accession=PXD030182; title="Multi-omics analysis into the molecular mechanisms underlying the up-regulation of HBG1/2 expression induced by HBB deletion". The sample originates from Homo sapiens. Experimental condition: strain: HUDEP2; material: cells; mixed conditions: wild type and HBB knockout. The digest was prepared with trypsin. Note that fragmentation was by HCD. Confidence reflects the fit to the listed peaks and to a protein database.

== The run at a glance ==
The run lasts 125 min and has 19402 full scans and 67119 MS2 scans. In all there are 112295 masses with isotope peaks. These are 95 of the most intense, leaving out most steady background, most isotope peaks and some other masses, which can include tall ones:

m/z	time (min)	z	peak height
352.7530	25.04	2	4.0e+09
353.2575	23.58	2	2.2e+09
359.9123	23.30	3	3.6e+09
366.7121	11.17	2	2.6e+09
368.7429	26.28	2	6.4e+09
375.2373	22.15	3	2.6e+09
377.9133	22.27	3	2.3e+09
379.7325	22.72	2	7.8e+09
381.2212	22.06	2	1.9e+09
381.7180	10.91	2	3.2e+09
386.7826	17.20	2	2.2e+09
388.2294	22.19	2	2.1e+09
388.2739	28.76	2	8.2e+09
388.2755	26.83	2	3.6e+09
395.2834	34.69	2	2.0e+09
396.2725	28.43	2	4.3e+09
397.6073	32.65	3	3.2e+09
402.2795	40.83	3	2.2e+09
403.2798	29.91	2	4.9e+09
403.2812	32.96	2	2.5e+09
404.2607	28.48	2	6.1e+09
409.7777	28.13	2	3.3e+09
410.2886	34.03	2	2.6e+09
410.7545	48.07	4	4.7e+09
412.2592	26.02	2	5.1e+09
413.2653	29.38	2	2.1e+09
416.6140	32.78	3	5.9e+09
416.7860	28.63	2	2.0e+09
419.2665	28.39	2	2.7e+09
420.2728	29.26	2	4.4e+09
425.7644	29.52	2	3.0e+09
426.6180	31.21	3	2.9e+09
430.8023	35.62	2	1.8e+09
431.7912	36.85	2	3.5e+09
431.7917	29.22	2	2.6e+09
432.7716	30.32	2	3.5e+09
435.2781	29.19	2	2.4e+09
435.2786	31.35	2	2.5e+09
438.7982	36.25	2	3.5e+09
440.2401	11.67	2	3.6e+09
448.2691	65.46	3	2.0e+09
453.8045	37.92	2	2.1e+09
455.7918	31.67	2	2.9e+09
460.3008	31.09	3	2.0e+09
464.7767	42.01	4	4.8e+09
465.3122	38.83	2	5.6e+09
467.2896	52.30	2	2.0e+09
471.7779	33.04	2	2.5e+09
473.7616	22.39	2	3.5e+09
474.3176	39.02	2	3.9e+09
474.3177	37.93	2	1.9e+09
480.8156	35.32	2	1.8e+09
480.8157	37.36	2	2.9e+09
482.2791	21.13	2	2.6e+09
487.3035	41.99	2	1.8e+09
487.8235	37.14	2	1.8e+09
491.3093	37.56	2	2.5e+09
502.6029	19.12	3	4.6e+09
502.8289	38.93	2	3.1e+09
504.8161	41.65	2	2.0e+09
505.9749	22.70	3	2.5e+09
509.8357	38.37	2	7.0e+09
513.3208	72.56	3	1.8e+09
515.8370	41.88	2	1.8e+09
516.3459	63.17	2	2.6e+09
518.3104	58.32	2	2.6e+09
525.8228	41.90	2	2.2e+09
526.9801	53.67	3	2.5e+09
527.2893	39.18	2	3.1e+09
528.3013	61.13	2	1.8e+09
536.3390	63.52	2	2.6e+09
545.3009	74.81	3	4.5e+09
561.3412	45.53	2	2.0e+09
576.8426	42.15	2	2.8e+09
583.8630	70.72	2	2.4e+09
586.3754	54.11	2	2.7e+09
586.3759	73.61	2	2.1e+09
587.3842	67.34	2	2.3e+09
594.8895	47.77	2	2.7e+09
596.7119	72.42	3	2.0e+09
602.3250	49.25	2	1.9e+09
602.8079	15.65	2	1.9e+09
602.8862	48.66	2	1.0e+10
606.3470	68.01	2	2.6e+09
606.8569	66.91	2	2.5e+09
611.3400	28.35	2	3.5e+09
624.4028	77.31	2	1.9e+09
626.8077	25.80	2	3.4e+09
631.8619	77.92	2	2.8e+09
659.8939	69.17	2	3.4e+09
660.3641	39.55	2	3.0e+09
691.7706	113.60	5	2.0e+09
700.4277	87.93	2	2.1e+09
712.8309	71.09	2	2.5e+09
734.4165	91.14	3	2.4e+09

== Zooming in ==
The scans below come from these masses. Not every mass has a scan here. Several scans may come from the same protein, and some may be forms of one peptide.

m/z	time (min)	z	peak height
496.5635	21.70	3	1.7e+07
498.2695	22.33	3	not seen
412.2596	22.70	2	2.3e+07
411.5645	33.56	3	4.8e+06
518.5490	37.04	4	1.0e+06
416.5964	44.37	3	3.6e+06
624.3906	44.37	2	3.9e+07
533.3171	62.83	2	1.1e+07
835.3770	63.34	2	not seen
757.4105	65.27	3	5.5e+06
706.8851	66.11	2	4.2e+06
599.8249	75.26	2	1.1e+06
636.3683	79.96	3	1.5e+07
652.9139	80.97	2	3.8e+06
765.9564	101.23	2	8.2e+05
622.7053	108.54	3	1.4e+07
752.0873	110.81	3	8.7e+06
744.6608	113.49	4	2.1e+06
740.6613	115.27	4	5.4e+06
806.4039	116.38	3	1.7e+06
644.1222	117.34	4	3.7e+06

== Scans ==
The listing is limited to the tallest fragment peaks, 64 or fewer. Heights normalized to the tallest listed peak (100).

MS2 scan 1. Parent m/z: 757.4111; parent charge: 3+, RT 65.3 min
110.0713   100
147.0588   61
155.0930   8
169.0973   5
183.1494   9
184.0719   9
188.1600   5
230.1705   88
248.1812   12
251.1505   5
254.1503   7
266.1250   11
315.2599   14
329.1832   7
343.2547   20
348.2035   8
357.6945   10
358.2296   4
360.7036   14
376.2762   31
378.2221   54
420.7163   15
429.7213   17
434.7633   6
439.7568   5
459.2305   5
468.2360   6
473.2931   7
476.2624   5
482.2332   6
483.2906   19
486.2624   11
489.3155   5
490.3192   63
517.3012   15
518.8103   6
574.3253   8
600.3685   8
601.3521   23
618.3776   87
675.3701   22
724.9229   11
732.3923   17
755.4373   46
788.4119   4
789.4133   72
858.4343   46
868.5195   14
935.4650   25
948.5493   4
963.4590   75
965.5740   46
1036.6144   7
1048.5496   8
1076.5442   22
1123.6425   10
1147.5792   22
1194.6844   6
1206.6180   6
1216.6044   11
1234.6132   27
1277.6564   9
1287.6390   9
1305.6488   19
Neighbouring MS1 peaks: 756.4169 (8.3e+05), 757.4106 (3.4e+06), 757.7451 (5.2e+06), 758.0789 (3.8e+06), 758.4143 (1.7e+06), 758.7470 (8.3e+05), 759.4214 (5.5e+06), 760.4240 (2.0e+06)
Peptide: [+229.1629]-IC[+71.0371]GTGGC[+71.0371]LASAPLHQNK[+229.1629], high
Assigned peaks:
110.0713	immonium H
169.0973	internal AP
230.1705	intact tag
251.1505	internal LH
266.1250	internal HQ
315.2599	a1
343.2547	b1
348.2035	internal PLH
376.2762	y1
378.2221	y4^2
434.7633	y5^2
473.2931	y2-NH3
476.2624	internal PLHQ
483.2906	y6^2
490.3192	y2
517.3012	b2
518.8103	y7^2
574.3253	b3
600.3685	y3-H2O
601.3521	y3-NH3
618.3776	y3
675.3701	b4
732.3923	b5
755.4373	y4
789.4133	b6
868.5195	y5
935.4650	a7
948.5493	y6-NH3
963.4590	b7
965.5740	y6
1036.6144	y7
1048.5496	a8
1076.5442	b8
1123.6425	y8
1147.5792	b9
1194.6844	y9
1206.6180	a10
1216.6044	b10-H2O
1234.6132	b10
1277.6564	a11
1287.6390	b11-H2O
1305.6488	b11

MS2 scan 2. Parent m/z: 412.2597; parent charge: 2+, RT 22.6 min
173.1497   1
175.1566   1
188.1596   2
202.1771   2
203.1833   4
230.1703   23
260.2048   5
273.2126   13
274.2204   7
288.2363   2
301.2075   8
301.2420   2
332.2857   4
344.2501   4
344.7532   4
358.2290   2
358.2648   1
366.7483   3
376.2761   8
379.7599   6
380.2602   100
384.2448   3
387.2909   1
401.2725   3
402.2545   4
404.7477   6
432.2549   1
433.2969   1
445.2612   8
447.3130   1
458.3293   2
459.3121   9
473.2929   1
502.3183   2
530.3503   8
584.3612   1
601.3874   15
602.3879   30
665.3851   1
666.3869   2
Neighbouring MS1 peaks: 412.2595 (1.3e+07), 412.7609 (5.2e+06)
Peptide: unidentified

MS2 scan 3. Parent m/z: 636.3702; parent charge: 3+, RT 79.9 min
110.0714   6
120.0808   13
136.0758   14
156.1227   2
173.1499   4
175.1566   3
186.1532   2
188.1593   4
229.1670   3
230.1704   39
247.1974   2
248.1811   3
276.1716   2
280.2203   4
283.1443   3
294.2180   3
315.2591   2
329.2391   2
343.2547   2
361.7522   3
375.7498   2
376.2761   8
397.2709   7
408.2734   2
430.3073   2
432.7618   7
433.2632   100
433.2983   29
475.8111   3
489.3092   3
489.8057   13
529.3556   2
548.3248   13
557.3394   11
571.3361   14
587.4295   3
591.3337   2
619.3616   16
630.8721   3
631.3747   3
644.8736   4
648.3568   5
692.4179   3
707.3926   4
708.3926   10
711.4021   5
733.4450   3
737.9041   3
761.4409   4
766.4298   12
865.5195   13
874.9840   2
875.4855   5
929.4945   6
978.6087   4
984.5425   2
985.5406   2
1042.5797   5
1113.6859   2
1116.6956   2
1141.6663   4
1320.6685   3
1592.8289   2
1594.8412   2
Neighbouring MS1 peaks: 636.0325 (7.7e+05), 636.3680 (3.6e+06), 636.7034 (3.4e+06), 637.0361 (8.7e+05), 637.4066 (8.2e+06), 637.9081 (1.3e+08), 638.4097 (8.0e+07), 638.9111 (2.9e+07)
Peptide: [TMT6plex]-K[TMT6plex]YDIYFADGK[TMT6plex], very high
Assigned peaks:
120.0808	immonium F
136.0758	immonium Y
230.1704	intact tag
294.2180	b1^2
375.7498	b2^2
376.2761	y1
433.2632	b3^2
433.2983	y2
489.8057	b4^2
548.3248	y3
571.3361	b5^2
587.4295	b1
619.3616	y4
644.8736	b6^2
737.9041	b8^2
766.4298	y5
865.5195	b3
929.4945	y6
978.6087	b4
1042.5797	y7
1141.6663	b5
1320.6685	y9

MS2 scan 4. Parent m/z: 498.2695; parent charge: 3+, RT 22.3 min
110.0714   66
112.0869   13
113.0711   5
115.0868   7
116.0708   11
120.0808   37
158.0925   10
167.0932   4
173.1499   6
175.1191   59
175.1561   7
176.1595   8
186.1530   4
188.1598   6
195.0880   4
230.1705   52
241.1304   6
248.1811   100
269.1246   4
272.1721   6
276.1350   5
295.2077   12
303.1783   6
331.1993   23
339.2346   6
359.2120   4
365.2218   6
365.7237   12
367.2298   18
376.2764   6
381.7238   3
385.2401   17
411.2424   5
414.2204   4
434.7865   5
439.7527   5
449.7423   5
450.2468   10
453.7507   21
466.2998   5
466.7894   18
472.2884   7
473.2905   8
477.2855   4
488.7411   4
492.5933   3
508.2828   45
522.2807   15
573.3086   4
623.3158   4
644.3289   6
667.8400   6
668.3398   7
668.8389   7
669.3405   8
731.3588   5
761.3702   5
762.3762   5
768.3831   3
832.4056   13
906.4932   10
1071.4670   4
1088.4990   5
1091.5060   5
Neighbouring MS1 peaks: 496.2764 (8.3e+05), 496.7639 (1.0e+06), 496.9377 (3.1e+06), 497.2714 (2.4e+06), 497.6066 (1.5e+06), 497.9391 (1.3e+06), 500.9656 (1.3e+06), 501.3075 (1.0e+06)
Peptide: unassigned

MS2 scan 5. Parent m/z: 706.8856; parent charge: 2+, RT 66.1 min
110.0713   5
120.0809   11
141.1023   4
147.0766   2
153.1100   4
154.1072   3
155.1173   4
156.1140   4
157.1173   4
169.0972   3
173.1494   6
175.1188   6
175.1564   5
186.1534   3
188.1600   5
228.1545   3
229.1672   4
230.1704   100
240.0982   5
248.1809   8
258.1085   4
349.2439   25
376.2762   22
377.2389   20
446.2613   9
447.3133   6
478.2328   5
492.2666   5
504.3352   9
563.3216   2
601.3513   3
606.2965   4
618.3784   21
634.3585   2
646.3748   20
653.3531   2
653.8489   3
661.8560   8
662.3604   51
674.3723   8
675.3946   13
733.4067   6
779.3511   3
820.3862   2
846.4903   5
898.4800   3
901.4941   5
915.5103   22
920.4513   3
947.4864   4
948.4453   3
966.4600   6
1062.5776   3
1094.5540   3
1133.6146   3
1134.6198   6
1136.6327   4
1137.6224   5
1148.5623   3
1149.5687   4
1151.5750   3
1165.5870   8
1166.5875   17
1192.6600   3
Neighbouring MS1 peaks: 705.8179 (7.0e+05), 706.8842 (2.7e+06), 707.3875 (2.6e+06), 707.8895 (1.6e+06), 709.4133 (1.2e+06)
Peptide: [+229.1629]-YC[+71.0371]LDNGAK[+229.1629], high
Assigned peaks:
230.1704	intact tag
376.2762	y1
447.3133	y2
504.3352	y3
601.3513	y4-NH3
618.3784	y4
662.3604	b3-H2O
733.4067	y5
846.4903	y6
948.4453	b6-H2O
966.4600	b6

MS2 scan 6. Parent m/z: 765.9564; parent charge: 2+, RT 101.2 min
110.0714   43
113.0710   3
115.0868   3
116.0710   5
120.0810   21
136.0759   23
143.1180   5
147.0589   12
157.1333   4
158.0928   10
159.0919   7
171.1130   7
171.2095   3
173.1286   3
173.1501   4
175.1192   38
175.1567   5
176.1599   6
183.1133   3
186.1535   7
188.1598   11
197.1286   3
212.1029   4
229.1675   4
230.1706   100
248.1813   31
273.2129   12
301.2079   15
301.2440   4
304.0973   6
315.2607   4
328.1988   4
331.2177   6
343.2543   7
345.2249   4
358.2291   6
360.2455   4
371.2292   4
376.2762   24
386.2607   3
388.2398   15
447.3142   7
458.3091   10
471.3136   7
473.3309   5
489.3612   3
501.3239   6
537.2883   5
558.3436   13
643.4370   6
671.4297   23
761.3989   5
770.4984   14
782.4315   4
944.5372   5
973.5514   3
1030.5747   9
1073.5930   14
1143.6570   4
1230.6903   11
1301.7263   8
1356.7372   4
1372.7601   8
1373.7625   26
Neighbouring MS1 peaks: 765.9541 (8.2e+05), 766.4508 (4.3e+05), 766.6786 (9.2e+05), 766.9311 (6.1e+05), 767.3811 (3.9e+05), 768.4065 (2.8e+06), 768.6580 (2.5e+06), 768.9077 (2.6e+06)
Peptide: [+229.1629]-ASLGLVC[+71.0371]EIGLR, high
Assigned peaks:
158.0928	y1-NH3
175.1192	y1
230.1706	intact tag
273.2129	a1
301.2079	b1
328.1988	y3-NH3
345.2249	y3
360.2455	a2
371.2292	internal SLGL
388.2398	b2
458.3091	y4
473.3309	a3
501.3239	b3
558.3436	b4
643.4370	a5
671.4297	b5
761.3989	y6
770.4984	b6
944.5372	b7
973.5514	y8
1030.5747	y9
1073.5930	b8
1143.6570	y10
1230.6903	y11

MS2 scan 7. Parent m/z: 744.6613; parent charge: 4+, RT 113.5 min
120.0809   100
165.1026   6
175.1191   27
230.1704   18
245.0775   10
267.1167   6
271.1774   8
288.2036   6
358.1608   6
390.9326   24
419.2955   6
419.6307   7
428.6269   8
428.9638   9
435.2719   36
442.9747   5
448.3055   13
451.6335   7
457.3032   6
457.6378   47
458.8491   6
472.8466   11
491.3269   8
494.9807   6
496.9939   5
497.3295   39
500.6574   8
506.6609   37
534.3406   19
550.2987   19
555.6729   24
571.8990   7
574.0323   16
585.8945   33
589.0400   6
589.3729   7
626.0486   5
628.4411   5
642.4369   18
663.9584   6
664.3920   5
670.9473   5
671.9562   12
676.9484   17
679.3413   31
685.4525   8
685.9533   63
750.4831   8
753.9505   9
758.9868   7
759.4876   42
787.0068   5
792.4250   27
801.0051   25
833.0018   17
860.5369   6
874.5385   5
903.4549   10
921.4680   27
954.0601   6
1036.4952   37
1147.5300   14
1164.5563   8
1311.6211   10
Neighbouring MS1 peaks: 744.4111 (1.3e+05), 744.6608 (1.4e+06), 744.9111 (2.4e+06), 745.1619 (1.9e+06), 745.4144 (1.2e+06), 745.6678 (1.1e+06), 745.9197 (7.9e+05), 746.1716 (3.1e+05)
Peptide: [TMT6plex]-K[TMT6plex]K[TMT6plex]PEISFM[Oxidation]FQDEIEDFLR, very high
Assigned peaks:
120.0809	immonium F
175.1191	y1
230.1704	intact tag
245.0775	internal DE
271.1774	y2-NH3
288.2036	y2
358.1608	internal DEI
390.9326	b4^3
428.6269	b5^3
428.9638	b5^3 13C
435.2719	y3
457.6378	b6^3
472.8466	b2^2
506.6609	b7^3
550.2987	y4
555.6729	b8^3
585.8945	b4^2
642.4369	b5^2
676.9484	b6-H2O^2
679.3413	y5
685.9533	b6^2
750.4831	b7-H2O^2
759.4876	b7^2
792.4250	y6
833.0018	b8^2
903.4549	y7-H2O
921.4680	y7
1036.4952	y8
1147.5300	y9-NH3
1164.5563	y9
1311.6211	y10

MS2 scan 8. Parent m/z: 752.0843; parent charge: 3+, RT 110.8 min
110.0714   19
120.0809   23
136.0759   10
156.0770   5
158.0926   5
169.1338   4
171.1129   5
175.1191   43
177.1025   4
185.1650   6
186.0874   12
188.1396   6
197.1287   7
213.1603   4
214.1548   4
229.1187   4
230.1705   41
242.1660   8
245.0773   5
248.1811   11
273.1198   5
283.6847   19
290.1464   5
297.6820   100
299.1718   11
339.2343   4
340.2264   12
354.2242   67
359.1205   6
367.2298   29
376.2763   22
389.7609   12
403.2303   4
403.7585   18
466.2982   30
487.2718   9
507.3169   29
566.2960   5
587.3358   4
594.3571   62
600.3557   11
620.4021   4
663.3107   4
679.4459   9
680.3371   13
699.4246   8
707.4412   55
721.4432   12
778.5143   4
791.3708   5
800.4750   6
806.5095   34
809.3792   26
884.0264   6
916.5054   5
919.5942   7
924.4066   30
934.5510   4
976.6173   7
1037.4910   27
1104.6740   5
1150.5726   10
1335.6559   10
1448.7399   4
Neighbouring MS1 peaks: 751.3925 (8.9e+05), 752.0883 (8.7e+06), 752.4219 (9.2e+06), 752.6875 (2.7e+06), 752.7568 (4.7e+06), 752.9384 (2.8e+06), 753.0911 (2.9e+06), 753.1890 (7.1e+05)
Peptide: [TMT6plex]-HVQLVLGQLIDENYLDR, very high
Assigned peaks:
110.0714	immonium H
136.0759	immonium Y
158.0926	y1-NH3
171.1129	internal LG
175.1191	y1
185.1650	internal LV-CO
186.0874	internal GQ
213.1603	internal LV
229.1187	internal ID
230.1705	intact tag
245.0773	internal DE
273.1198	y2-NH3
290.1464	y2
297.6820	b3^2
299.1718	internal LGQ
339.2343	a1
354.2242	b4^2
359.1205	internal DEN
367.2298	b1
403.2303	y3
403.7585	b5^2
466.2982	b2
566.2960	y4
594.3571	b3
663.3107	y5-NH3
679.4459	a4
680.3371	y5
707.4412	b4
778.5143	a5
791.3708	y6-H2O
806.5095	b5
809.3792	y6
919.5942	b6
924.4066	y7
976.6173	b7
1037.4910	y8
1104.6740	b8
1150.5726	y9
1335.6559	y11
1448.7399	y12
Apparently also in the isolation window: [TMT6plex]-EQIVTIGNK[TMT6plex]PVETIGFDSIMK[TMT6plex] (4+, m/z 752.44): y1 376.2763, b2 487.2718, y2 507.3169, b3 600.3557, y3 620.4021, b4 699.4246, b5 800.4750

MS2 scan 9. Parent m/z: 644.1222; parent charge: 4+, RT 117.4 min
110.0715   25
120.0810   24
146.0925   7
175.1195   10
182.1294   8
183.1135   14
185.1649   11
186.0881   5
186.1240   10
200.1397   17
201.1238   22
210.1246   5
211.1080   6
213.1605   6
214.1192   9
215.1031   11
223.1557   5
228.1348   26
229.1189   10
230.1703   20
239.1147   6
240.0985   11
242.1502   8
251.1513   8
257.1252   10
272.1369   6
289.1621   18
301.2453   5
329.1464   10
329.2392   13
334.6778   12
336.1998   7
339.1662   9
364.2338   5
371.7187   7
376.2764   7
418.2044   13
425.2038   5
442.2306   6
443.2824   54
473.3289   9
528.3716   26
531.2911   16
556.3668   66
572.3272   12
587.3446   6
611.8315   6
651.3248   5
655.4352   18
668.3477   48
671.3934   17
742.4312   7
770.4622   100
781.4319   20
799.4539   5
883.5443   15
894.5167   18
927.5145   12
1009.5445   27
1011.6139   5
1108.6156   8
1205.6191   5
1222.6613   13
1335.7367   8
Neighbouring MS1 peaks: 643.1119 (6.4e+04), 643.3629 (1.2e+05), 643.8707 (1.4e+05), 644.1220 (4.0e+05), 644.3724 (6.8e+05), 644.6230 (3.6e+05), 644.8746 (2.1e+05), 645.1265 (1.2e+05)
Peptide: [TMT6plex]-VNIVDLQQVINVDLIHIENR, very high
Assigned peaks:
110.0715	immonium H
175.1195	y1
185.1649	internal IV-CO
186.1240	internal NV-CO
200.1397	internal NI-CO
201.1238	internal DL-CO
213.1605	internal IV
214.1192	internal NV
215.1031	internal VD
223.1557	internal IH-CO
228.1348	internal NI
229.1189	internal DL
230.1703	intact tag
242.1502	internal LQ
251.1513	internal IH
257.1252	internal QQ
272.1369	y2-NH3
289.1621	y2
301.2453	a1
329.1464	internal NVD
329.2392	b1
334.6778	y5^2
364.2338	internal LIH
418.2044	y3
442.2306	internal NIVD
443.2824	b2
528.3716	a3
531.2911	y4
556.3668	b3
611.8315	y10^2
651.3248	y5-NH3
655.4352	b4
668.3477	y5
770.4622	b5
781.4319	y6
883.5443	b6
894.5167	y7
1009.5445	y8
1011.6139	b7
1108.6156	y9
1205.6191	y10-NH3
1222.6613	y10
1335.7367	y11

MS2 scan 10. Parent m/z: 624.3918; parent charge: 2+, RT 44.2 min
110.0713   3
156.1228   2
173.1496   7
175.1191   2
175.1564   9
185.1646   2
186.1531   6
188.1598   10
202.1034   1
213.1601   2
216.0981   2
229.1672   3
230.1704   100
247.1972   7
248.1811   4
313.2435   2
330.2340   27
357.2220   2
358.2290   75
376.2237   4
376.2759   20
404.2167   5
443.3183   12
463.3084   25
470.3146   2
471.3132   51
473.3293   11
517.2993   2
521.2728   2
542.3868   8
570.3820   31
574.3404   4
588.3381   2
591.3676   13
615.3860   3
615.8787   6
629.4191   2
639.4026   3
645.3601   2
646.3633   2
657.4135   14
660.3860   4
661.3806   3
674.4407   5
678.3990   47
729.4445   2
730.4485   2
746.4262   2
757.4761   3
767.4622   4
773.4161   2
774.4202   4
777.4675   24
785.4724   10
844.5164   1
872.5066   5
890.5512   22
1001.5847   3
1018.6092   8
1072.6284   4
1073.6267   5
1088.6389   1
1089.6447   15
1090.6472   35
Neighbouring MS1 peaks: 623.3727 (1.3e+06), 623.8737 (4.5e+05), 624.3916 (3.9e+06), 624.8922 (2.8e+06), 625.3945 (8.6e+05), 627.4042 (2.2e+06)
Peptide: [TMT6plex]-QLVSQSK[TMT6plex], very high
Assigned peaks:
185.1646	internal LV-CO
213.1601	internal LV
216.0981	internal SQ
230.1704	intact tag
330.2340	a1
358.2290	b1
376.2759	y1
443.3183	a2
463.3084	y2
471.3132	b2
542.3868	a3
570.3820	b3
574.3404	y3-NH3
591.3676	y3
615.3860	p-H2O^2
615.8787	p-NH3^2
629.4191	a4
639.4026	b4-H2O
657.4135	b4
660.3860	y4-H2O
678.3990	y4
757.4761	a5
767.4622	b5-H2O
777.4675	y5
785.4724	b5
872.5066	b6
890.5512	y6

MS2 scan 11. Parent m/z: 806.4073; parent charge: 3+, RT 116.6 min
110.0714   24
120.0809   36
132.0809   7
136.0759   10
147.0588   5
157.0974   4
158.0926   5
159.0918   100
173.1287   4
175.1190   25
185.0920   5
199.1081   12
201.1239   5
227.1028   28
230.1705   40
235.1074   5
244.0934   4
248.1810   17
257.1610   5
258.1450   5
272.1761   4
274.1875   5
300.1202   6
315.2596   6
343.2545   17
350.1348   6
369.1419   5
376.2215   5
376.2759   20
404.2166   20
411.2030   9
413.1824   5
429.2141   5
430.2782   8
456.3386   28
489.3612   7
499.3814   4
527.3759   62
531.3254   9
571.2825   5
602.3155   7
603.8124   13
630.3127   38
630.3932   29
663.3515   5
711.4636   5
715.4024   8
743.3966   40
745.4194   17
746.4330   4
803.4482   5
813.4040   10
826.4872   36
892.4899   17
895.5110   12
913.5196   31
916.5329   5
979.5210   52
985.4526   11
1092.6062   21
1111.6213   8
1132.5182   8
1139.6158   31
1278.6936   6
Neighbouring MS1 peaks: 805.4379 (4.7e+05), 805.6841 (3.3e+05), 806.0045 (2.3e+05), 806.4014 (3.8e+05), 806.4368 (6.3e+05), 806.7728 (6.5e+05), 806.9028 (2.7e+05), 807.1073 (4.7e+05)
Peptide: [+229.1629]-C[+71.0371]PELPPFSLFGDLEQHMR selected as M+1, high
Assigned peaks:
110.0714	immonium H
120.0809	immonium F
158.0926	y1-NH3
175.1190	y1
230.1705	intact tag
376.2215	a1
404.2166	b1
429.2141	internal PPFS
571.2825	y4
602.3155	a3
630.3127	b3
715.4024	a4
743.3966	b4
813.4040	y6
985.4526	y8
1132.5182	y9

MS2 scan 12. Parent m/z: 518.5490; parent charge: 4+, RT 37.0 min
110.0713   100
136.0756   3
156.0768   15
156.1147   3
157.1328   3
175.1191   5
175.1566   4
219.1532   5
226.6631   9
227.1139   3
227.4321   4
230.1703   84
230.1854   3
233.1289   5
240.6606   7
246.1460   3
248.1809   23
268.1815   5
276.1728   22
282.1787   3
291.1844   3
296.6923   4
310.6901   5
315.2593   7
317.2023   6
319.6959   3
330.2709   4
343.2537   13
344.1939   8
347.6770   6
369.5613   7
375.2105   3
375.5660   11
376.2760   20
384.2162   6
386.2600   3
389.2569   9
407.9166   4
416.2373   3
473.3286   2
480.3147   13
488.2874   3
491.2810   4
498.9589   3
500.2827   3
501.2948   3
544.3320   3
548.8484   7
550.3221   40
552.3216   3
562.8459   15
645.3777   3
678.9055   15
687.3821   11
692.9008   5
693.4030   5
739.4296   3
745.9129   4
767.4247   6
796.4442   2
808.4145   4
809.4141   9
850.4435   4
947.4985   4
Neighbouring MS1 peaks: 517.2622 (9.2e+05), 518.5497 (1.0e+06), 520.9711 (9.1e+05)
Peptide: [+229.1629]-IHTGEK[+229.1629]PYHC[+71.0371]K[+229.1629], low; else [+229.1629]-LHTGEK[+229.1629]PYHC[+71.0371]K[+229.1629], low
Mass alone cannot separate the I and L versions.
Assigned peaks under the best match:
110.0713	immonium H
136.0756	immonium Y
230.1703	intact tag
240.6606	b2^2
282.1787	b3-H2O^2
291.1844	b3^2
310.6901	b4-H2O^2
315.2593	a1
319.6959	b4^2
343.2537	b1
344.1939	y3^2
375.2105	b5-H2O^2
375.5660	b6^3
376.2760	y1
384.2162	b5^2
407.9166	b7^3
480.3147	b2
544.3320	internal GEK[+229.1629]
550.3221	y2
562.8459	b6^2
645.3777	internal TGEK[+229.1629]
687.3821	y3
692.9008	b8^2
693.4030	b8^2 13C
739.4296	a5
745.9129	y8^2
767.4247	b5
796.4442	y9^2
850.4435	y4
947.4985	y5

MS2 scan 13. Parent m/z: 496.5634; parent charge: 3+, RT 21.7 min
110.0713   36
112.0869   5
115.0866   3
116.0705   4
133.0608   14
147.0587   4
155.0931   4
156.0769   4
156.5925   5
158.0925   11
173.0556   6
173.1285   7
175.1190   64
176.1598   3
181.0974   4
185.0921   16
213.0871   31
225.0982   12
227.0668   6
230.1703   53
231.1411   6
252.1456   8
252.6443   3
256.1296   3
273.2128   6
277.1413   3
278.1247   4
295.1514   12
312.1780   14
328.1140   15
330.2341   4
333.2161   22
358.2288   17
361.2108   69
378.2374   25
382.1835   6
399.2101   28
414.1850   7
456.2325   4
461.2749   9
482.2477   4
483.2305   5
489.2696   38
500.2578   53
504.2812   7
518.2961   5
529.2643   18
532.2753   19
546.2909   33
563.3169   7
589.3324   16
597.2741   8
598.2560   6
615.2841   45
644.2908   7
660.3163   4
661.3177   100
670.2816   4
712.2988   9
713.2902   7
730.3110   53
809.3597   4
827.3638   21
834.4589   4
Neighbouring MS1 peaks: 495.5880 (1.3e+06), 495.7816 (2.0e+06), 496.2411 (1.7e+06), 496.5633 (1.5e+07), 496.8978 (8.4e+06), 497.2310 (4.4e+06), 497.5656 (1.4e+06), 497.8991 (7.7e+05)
Peptide: [TMT6plex]-MQGDPDDTSHR, very high
Assigned peaks:
110.0713	immonium H
112.0869	immonium R-NH3
156.5925	y2^2
158.0925	y1-NH3
173.0556	internal GD
175.1190	y1
185.0921	internal DP-CO
213.0871	internal DP
225.0982	internal SH
230.1703	intact tag
295.1514	y2-NH3
312.1780	y2
328.1140	internal DPD
333.2161	a1
361.2108	b1
382.1835	y3-NH3
399.2101	y3
414.1850	y7^2
461.2749	a2
482.2477	y4-H2O
483.2305	y4-NH3
489.2696	b2
500.2578	y4
518.2961	a3
529.2643	b3-NH3
546.2909	b3
597.2741	y5-H2O
598.2560	y5-NH3
615.2841	y5
644.2908	b4-NH3
661.3177	b4
712.2988	y6-H2O
713.2902	y6-NH3
730.3110	y6
809.3597	y7-H2O
827.3638	y7

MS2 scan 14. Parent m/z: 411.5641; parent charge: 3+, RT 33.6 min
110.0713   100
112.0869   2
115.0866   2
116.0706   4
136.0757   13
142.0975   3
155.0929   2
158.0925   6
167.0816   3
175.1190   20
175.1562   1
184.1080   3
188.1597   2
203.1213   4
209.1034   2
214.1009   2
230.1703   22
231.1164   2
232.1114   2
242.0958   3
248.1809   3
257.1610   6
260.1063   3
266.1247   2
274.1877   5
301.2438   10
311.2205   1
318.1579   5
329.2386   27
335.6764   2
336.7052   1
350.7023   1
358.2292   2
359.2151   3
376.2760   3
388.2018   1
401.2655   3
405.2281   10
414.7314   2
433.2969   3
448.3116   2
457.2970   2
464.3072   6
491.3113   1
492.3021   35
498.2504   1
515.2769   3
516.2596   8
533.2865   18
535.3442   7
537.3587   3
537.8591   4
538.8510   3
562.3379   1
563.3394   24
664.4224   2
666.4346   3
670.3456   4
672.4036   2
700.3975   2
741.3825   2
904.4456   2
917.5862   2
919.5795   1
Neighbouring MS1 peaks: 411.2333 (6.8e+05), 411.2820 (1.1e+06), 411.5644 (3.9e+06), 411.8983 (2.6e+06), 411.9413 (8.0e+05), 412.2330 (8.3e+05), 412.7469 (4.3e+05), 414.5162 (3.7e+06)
Peptide: [TMT6plex]-VYAHQMVR, very high
Assigned peaks:
110.0713	immonium H
112.0869	immonium R-NH3
136.0757	immonium Y
158.0925	y1-NH3
175.1190	y1
203.1213	internal MV-CO
209.1034	internal AH
230.1703	intact tag
231.1164	internal MV
232.1114	internal QM-CO
257.1610	y2-NH3
260.1063	internal QM
266.1247	internal HQ
274.1877	y2
301.2438	a1
329.2386	b1
335.6764	y5^2
350.7023	b4^2
388.2018	y3-NH3
405.2281	y3
414.7314	b5^2
464.3072	a2
492.3021	b2
515.2769	y4-H2O
516.2596	y4-NH3
533.2865	y4
535.3442	a3
563.3394	b3
670.3456	y5
672.4036	a4
700.3975	b4
741.3825	y6
904.4456	y7

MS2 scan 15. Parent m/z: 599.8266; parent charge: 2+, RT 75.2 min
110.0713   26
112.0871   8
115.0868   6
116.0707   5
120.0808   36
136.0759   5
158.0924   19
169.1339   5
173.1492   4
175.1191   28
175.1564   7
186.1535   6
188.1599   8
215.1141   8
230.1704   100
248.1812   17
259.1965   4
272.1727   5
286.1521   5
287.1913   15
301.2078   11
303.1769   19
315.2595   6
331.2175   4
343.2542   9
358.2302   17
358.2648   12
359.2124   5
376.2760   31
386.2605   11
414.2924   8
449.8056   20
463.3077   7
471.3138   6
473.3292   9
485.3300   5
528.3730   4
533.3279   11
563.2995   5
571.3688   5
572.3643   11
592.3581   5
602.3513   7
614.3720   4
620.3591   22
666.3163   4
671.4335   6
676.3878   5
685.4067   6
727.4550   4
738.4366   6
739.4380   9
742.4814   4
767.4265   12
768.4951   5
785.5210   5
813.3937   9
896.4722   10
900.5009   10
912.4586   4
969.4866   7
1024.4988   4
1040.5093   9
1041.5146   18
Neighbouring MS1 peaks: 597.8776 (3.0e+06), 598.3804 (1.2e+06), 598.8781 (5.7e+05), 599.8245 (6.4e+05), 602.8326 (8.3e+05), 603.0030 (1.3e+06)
Peptide: [TMT6plex]-GVFSFEAGR, very high
Assigned peaks:
112.0871	immonium R-NH3
120.0808	immonium F
158.0924	y1-NH3
175.1191	y1
215.1141	y2-NH3
230.1704	intact tag
259.1965	a1
286.1521	y3-NH3
287.1913	b1
303.1769	y3
358.2648	a2
386.2605	b2
533.3279	b3
602.3513	b4-H2O
620.3591	b4
666.3163	y6
739.4380	a5
767.4265	b5
813.3937	y7
896.4722	b6
912.4586	y8

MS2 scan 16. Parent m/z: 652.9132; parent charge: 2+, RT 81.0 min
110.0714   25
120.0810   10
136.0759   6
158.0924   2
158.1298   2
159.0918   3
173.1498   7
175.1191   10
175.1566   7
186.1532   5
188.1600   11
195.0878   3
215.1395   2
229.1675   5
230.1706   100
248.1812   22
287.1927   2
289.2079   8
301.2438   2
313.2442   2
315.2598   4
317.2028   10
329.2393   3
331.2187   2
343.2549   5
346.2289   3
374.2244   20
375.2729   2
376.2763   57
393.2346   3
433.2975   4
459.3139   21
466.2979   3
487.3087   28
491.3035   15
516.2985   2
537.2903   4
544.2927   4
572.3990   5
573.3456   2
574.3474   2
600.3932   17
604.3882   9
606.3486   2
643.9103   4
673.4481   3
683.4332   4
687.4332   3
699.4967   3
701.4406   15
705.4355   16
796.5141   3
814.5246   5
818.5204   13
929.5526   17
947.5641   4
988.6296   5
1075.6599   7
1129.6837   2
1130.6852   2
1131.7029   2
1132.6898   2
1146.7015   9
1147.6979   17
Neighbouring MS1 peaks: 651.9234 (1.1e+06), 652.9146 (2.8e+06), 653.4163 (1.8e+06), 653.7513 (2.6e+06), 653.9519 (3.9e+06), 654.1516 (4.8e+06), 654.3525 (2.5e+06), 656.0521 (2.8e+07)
Peptide: [TMT6plex]-SGILTLDK[TMT6plex], very high
Assigned peaks:
215.1395	internal LT
230.1706	intact tag
289.2079	a1
317.2028	b1
346.2289	a2
374.2244	b2
376.2763	y1
459.3139	a3
487.3087	b3
491.3035	y2
572.3990	a4
600.3932	b4
604.3882	y3
643.9103	p-H2O^2
673.4481	a5
683.4332	b5-H2O
701.4406	b5
705.4355	y4
796.5141	b6-H2O
814.5246	b6
818.5204	y5
929.5526	b7
988.6296	y7

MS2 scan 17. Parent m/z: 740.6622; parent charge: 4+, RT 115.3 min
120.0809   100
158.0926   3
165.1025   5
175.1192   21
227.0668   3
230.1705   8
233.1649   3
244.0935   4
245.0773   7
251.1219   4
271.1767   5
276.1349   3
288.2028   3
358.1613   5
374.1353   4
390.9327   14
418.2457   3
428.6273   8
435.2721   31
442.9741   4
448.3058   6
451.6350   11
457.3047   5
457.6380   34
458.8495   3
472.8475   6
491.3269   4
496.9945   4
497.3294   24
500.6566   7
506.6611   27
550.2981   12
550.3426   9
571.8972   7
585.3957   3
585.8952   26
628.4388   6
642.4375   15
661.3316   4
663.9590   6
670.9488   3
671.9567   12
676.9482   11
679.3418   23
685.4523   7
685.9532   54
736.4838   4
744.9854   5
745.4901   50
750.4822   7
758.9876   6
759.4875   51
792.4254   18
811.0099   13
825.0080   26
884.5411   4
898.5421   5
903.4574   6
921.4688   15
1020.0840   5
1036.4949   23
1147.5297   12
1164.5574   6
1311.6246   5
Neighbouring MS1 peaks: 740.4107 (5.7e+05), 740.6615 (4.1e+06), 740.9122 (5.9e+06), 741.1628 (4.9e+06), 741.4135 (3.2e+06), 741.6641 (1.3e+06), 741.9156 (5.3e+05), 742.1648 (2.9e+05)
Relative to scan 7, the neutral mass is about 16.00 Da lighter. Shared peaks include scan 7's y3, y4, y5, y6, y7, y8, y9 and y10. Shifted by that mass, divided by the ion's charge: that scan's b8^2 to 825.0080, b8^3 to 550.3426.
Peptide: [TMT6plex]-K[TMT6plex]K[TMT6plex]PEISFMFQDEIEDFLR, very high
Assigned peaks:
120.0809	immonium F
158.0926	y1-NH3
175.1192	y1
227.0668	internal DE-H2O
230.1705	intact tag
244.0935	internal QD
245.0773	internal DE
271.1767	y2-NH3
276.1349	internal FQ
288.2028	y2
358.1613	internal DEI
390.9327	b4^3
418.2457	y3-NH3
428.6273	b5^3
435.2721	y3
457.6380	b6^3
472.8475	b2^2
506.6611	b7^3
550.2981	y4
550.3426	b8^3
585.8952	b4^2
642.4375	b5^2
661.3316	y5-H2O
676.9482	b6-H2O^2
679.3418	y5
685.9532	b6^2
750.4822	b7-H2O^2
759.4875	b7^2
792.4254	y6
825.0080	b8^2
898.5421	b9^2
903.4574	y7-H2O
921.4688	y7
1020.0840	b11^2
1036.4949	y8
1147.5297	y9-NH3
1164.5574	y9
1311.6246	y10

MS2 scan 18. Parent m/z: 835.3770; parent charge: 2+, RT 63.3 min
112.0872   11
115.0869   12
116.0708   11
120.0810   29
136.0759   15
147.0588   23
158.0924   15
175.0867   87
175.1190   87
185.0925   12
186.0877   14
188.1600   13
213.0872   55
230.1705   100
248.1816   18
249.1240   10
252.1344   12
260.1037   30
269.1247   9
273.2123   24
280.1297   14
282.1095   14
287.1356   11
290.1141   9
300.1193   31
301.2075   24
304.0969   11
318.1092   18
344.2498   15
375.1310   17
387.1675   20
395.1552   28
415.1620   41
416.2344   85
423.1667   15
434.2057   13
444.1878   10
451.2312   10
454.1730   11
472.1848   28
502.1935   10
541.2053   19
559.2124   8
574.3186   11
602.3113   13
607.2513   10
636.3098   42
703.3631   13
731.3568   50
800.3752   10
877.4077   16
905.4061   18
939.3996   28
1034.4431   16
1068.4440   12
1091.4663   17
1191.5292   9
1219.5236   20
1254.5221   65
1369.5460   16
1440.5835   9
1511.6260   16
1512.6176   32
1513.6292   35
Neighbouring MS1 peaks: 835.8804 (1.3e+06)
Peptide: [+229.1629]-ADWEC[+71.0371]EGQFER, high
Assigned peaks:
112.0872	immonium R-NH3
120.0810	immonium F
158.0924	y1-NH3
175.1190	y1
186.0877	internal GQ
230.1705	intact tag
273.2123	a1
287.1356	y2-NH3
301.2075	b1
304.0969	internal EC[+71.0371]
416.2344	b2
434.2057	y3-NH3
451.2312	y3
574.3186	a3
602.3113	b3
636.3098	y5
703.3631	a4
731.3568	b4
877.4077	a5
905.4061	b5
939.3996	y7
1034.4431	b6
1068.4440	y8
1091.4663	b7
1191.5292	a8
1219.5236	b8
1254.5221	y9
1369.5460	y10

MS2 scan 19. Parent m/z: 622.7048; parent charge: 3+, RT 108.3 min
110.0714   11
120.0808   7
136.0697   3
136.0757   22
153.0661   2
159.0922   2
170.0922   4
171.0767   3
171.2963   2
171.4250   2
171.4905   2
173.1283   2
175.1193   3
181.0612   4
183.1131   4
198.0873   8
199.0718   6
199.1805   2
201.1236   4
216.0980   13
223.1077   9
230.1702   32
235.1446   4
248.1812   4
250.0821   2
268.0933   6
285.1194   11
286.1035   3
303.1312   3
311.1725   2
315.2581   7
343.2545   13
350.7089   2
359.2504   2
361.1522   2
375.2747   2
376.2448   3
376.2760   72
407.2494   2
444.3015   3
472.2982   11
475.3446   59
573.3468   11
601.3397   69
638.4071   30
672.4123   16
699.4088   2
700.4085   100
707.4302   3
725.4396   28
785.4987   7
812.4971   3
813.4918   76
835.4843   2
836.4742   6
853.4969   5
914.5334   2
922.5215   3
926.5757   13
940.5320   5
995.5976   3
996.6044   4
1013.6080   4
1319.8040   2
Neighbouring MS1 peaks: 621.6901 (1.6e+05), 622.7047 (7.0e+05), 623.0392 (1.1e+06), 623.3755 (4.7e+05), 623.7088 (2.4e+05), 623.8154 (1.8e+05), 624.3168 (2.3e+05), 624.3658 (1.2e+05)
Peptide: [TMT6plex]-IEEVLLSQSYVK[TMT6plex], very high
Assigned peaks:
136.0757	immonium Y
173.1283	internal LS-CO
183.1131	internal LS-H2O
198.0873	internal SQ-H2O
201.1236	internal LS
216.0980	internal SQ
230.1702	intact tag
285.1194	internal SQS-H2O
303.1312	internal SQS
315.2581	a1
343.2545	b1
359.2504	y1-NH3
376.2760	y1
444.3015	a2
472.2982	b2
475.3446	y2
573.3468	a3
601.3397	b3
638.4071	y3
672.4123	a4
700.4085	b4
707.4302	y4-H2O
725.4396	y4
785.4987	a5
813.4918	b5
835.4843	y5-H2O
836.4742	y5-NH3
853.4969	y5
922.5215	y6-H2O
926.5757	b6
940.5320	y6
995.5976	b7-H2O
996.6044	b7-H2O 13C
1013.6080	b7

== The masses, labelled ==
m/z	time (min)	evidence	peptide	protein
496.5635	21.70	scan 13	[TMT6plex]-MQGDPDDTSHR	ZNF598
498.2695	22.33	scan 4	not assigned	-
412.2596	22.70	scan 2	not assigned	-
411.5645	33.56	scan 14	[TMT6plex]-VYAHQMVR	MLH1
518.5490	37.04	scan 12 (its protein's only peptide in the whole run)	[+229.1629]-IHTGEK[+229.1629]PYHC[+71.0371]K[+229.1629] (I or L uncertain)	ZNF850 (or a close relative) (rests on one peptide)
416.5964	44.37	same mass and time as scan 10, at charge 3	[TMT6plex]-QLVSQSK[TMT6plex]	UFL1
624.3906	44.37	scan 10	[TMT6plex]-QLVSQSK[TMT6plex]	UFL1
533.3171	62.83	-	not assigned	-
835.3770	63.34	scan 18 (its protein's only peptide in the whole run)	[+229.1629]-ADWEC[+71.0371]EGQFER	ZNF565 (rests on one peptide)
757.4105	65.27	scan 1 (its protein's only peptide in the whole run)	[+229.1629]-IC[+71.0371]GTGGC[+71.0371]LASAPLHQNK[+229.1629]	SPRYD7 (rests on one peptide)
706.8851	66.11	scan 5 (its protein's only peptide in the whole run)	[+229.1629]-YC[+71.0371]LDNGAK[+229.1629]	PGK2 (rests on one peptide)
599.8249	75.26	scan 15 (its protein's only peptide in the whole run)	[TMT6plex]-GVFSFEAGR	DOK3 (rests on one peptide)
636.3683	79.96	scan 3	[TMT6plex]-K[TMT6plex]YDIYFADGK[TMT6plex]	ZNF598
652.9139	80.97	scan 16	[TMT6plex]-SGILTLDK[TMT6plex]	SBNO1
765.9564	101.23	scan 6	[+229.1629]-ASLGLVC[+71.0371]EIGLR	SBNO1
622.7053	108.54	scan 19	[TMT6plex]-IEEVLLSQSYVK[TMT6plex]	SBNO1
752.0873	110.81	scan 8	[TMT6plex]-HVQLVLGQLIDENYLDR	UFL1
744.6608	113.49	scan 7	[TMT6plex]-K[TMT6plex]K[TMT6plex]PEISFM[Oxidation]FQDEIEDFLR	UFL1
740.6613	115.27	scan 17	[TMT6plex]-K[TMT6plex]K[TMT6plex]PEISFMFQDEIEDFLR	UFL1
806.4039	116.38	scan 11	[+229.1629]-C[+71.0371]PELPPFSLFGDLEQHMR selected as M+1	ZNF598
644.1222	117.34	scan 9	[TMT6plex]-VNIVDLQQVINVDLIHIENR	UFL1

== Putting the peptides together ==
- Scans 3, 11 and 13: 3 peptides of E3 ubiquitin-protein ligase ZNF598 (ZNF598, Q86UK7). These scans cover residues 97-106, 122-139 and 174-184 of its 904 residues.
- Scans 6, 16 and 19: 3 peptides of Protein strawberry notch homolog 1 (SBNO1, A3KN83). These scans cover residues 545-556, 1091-1098 and 1289-1300 of its 1393 residues.
- Scans 7, 8, 9, 10 and 17: 4 peptides of E3 UFM1-protein ligase 1 (UFL1, O94874). These scans cover residues 77-96, 106-122, 470-487 and 738-744 of its 794 residues.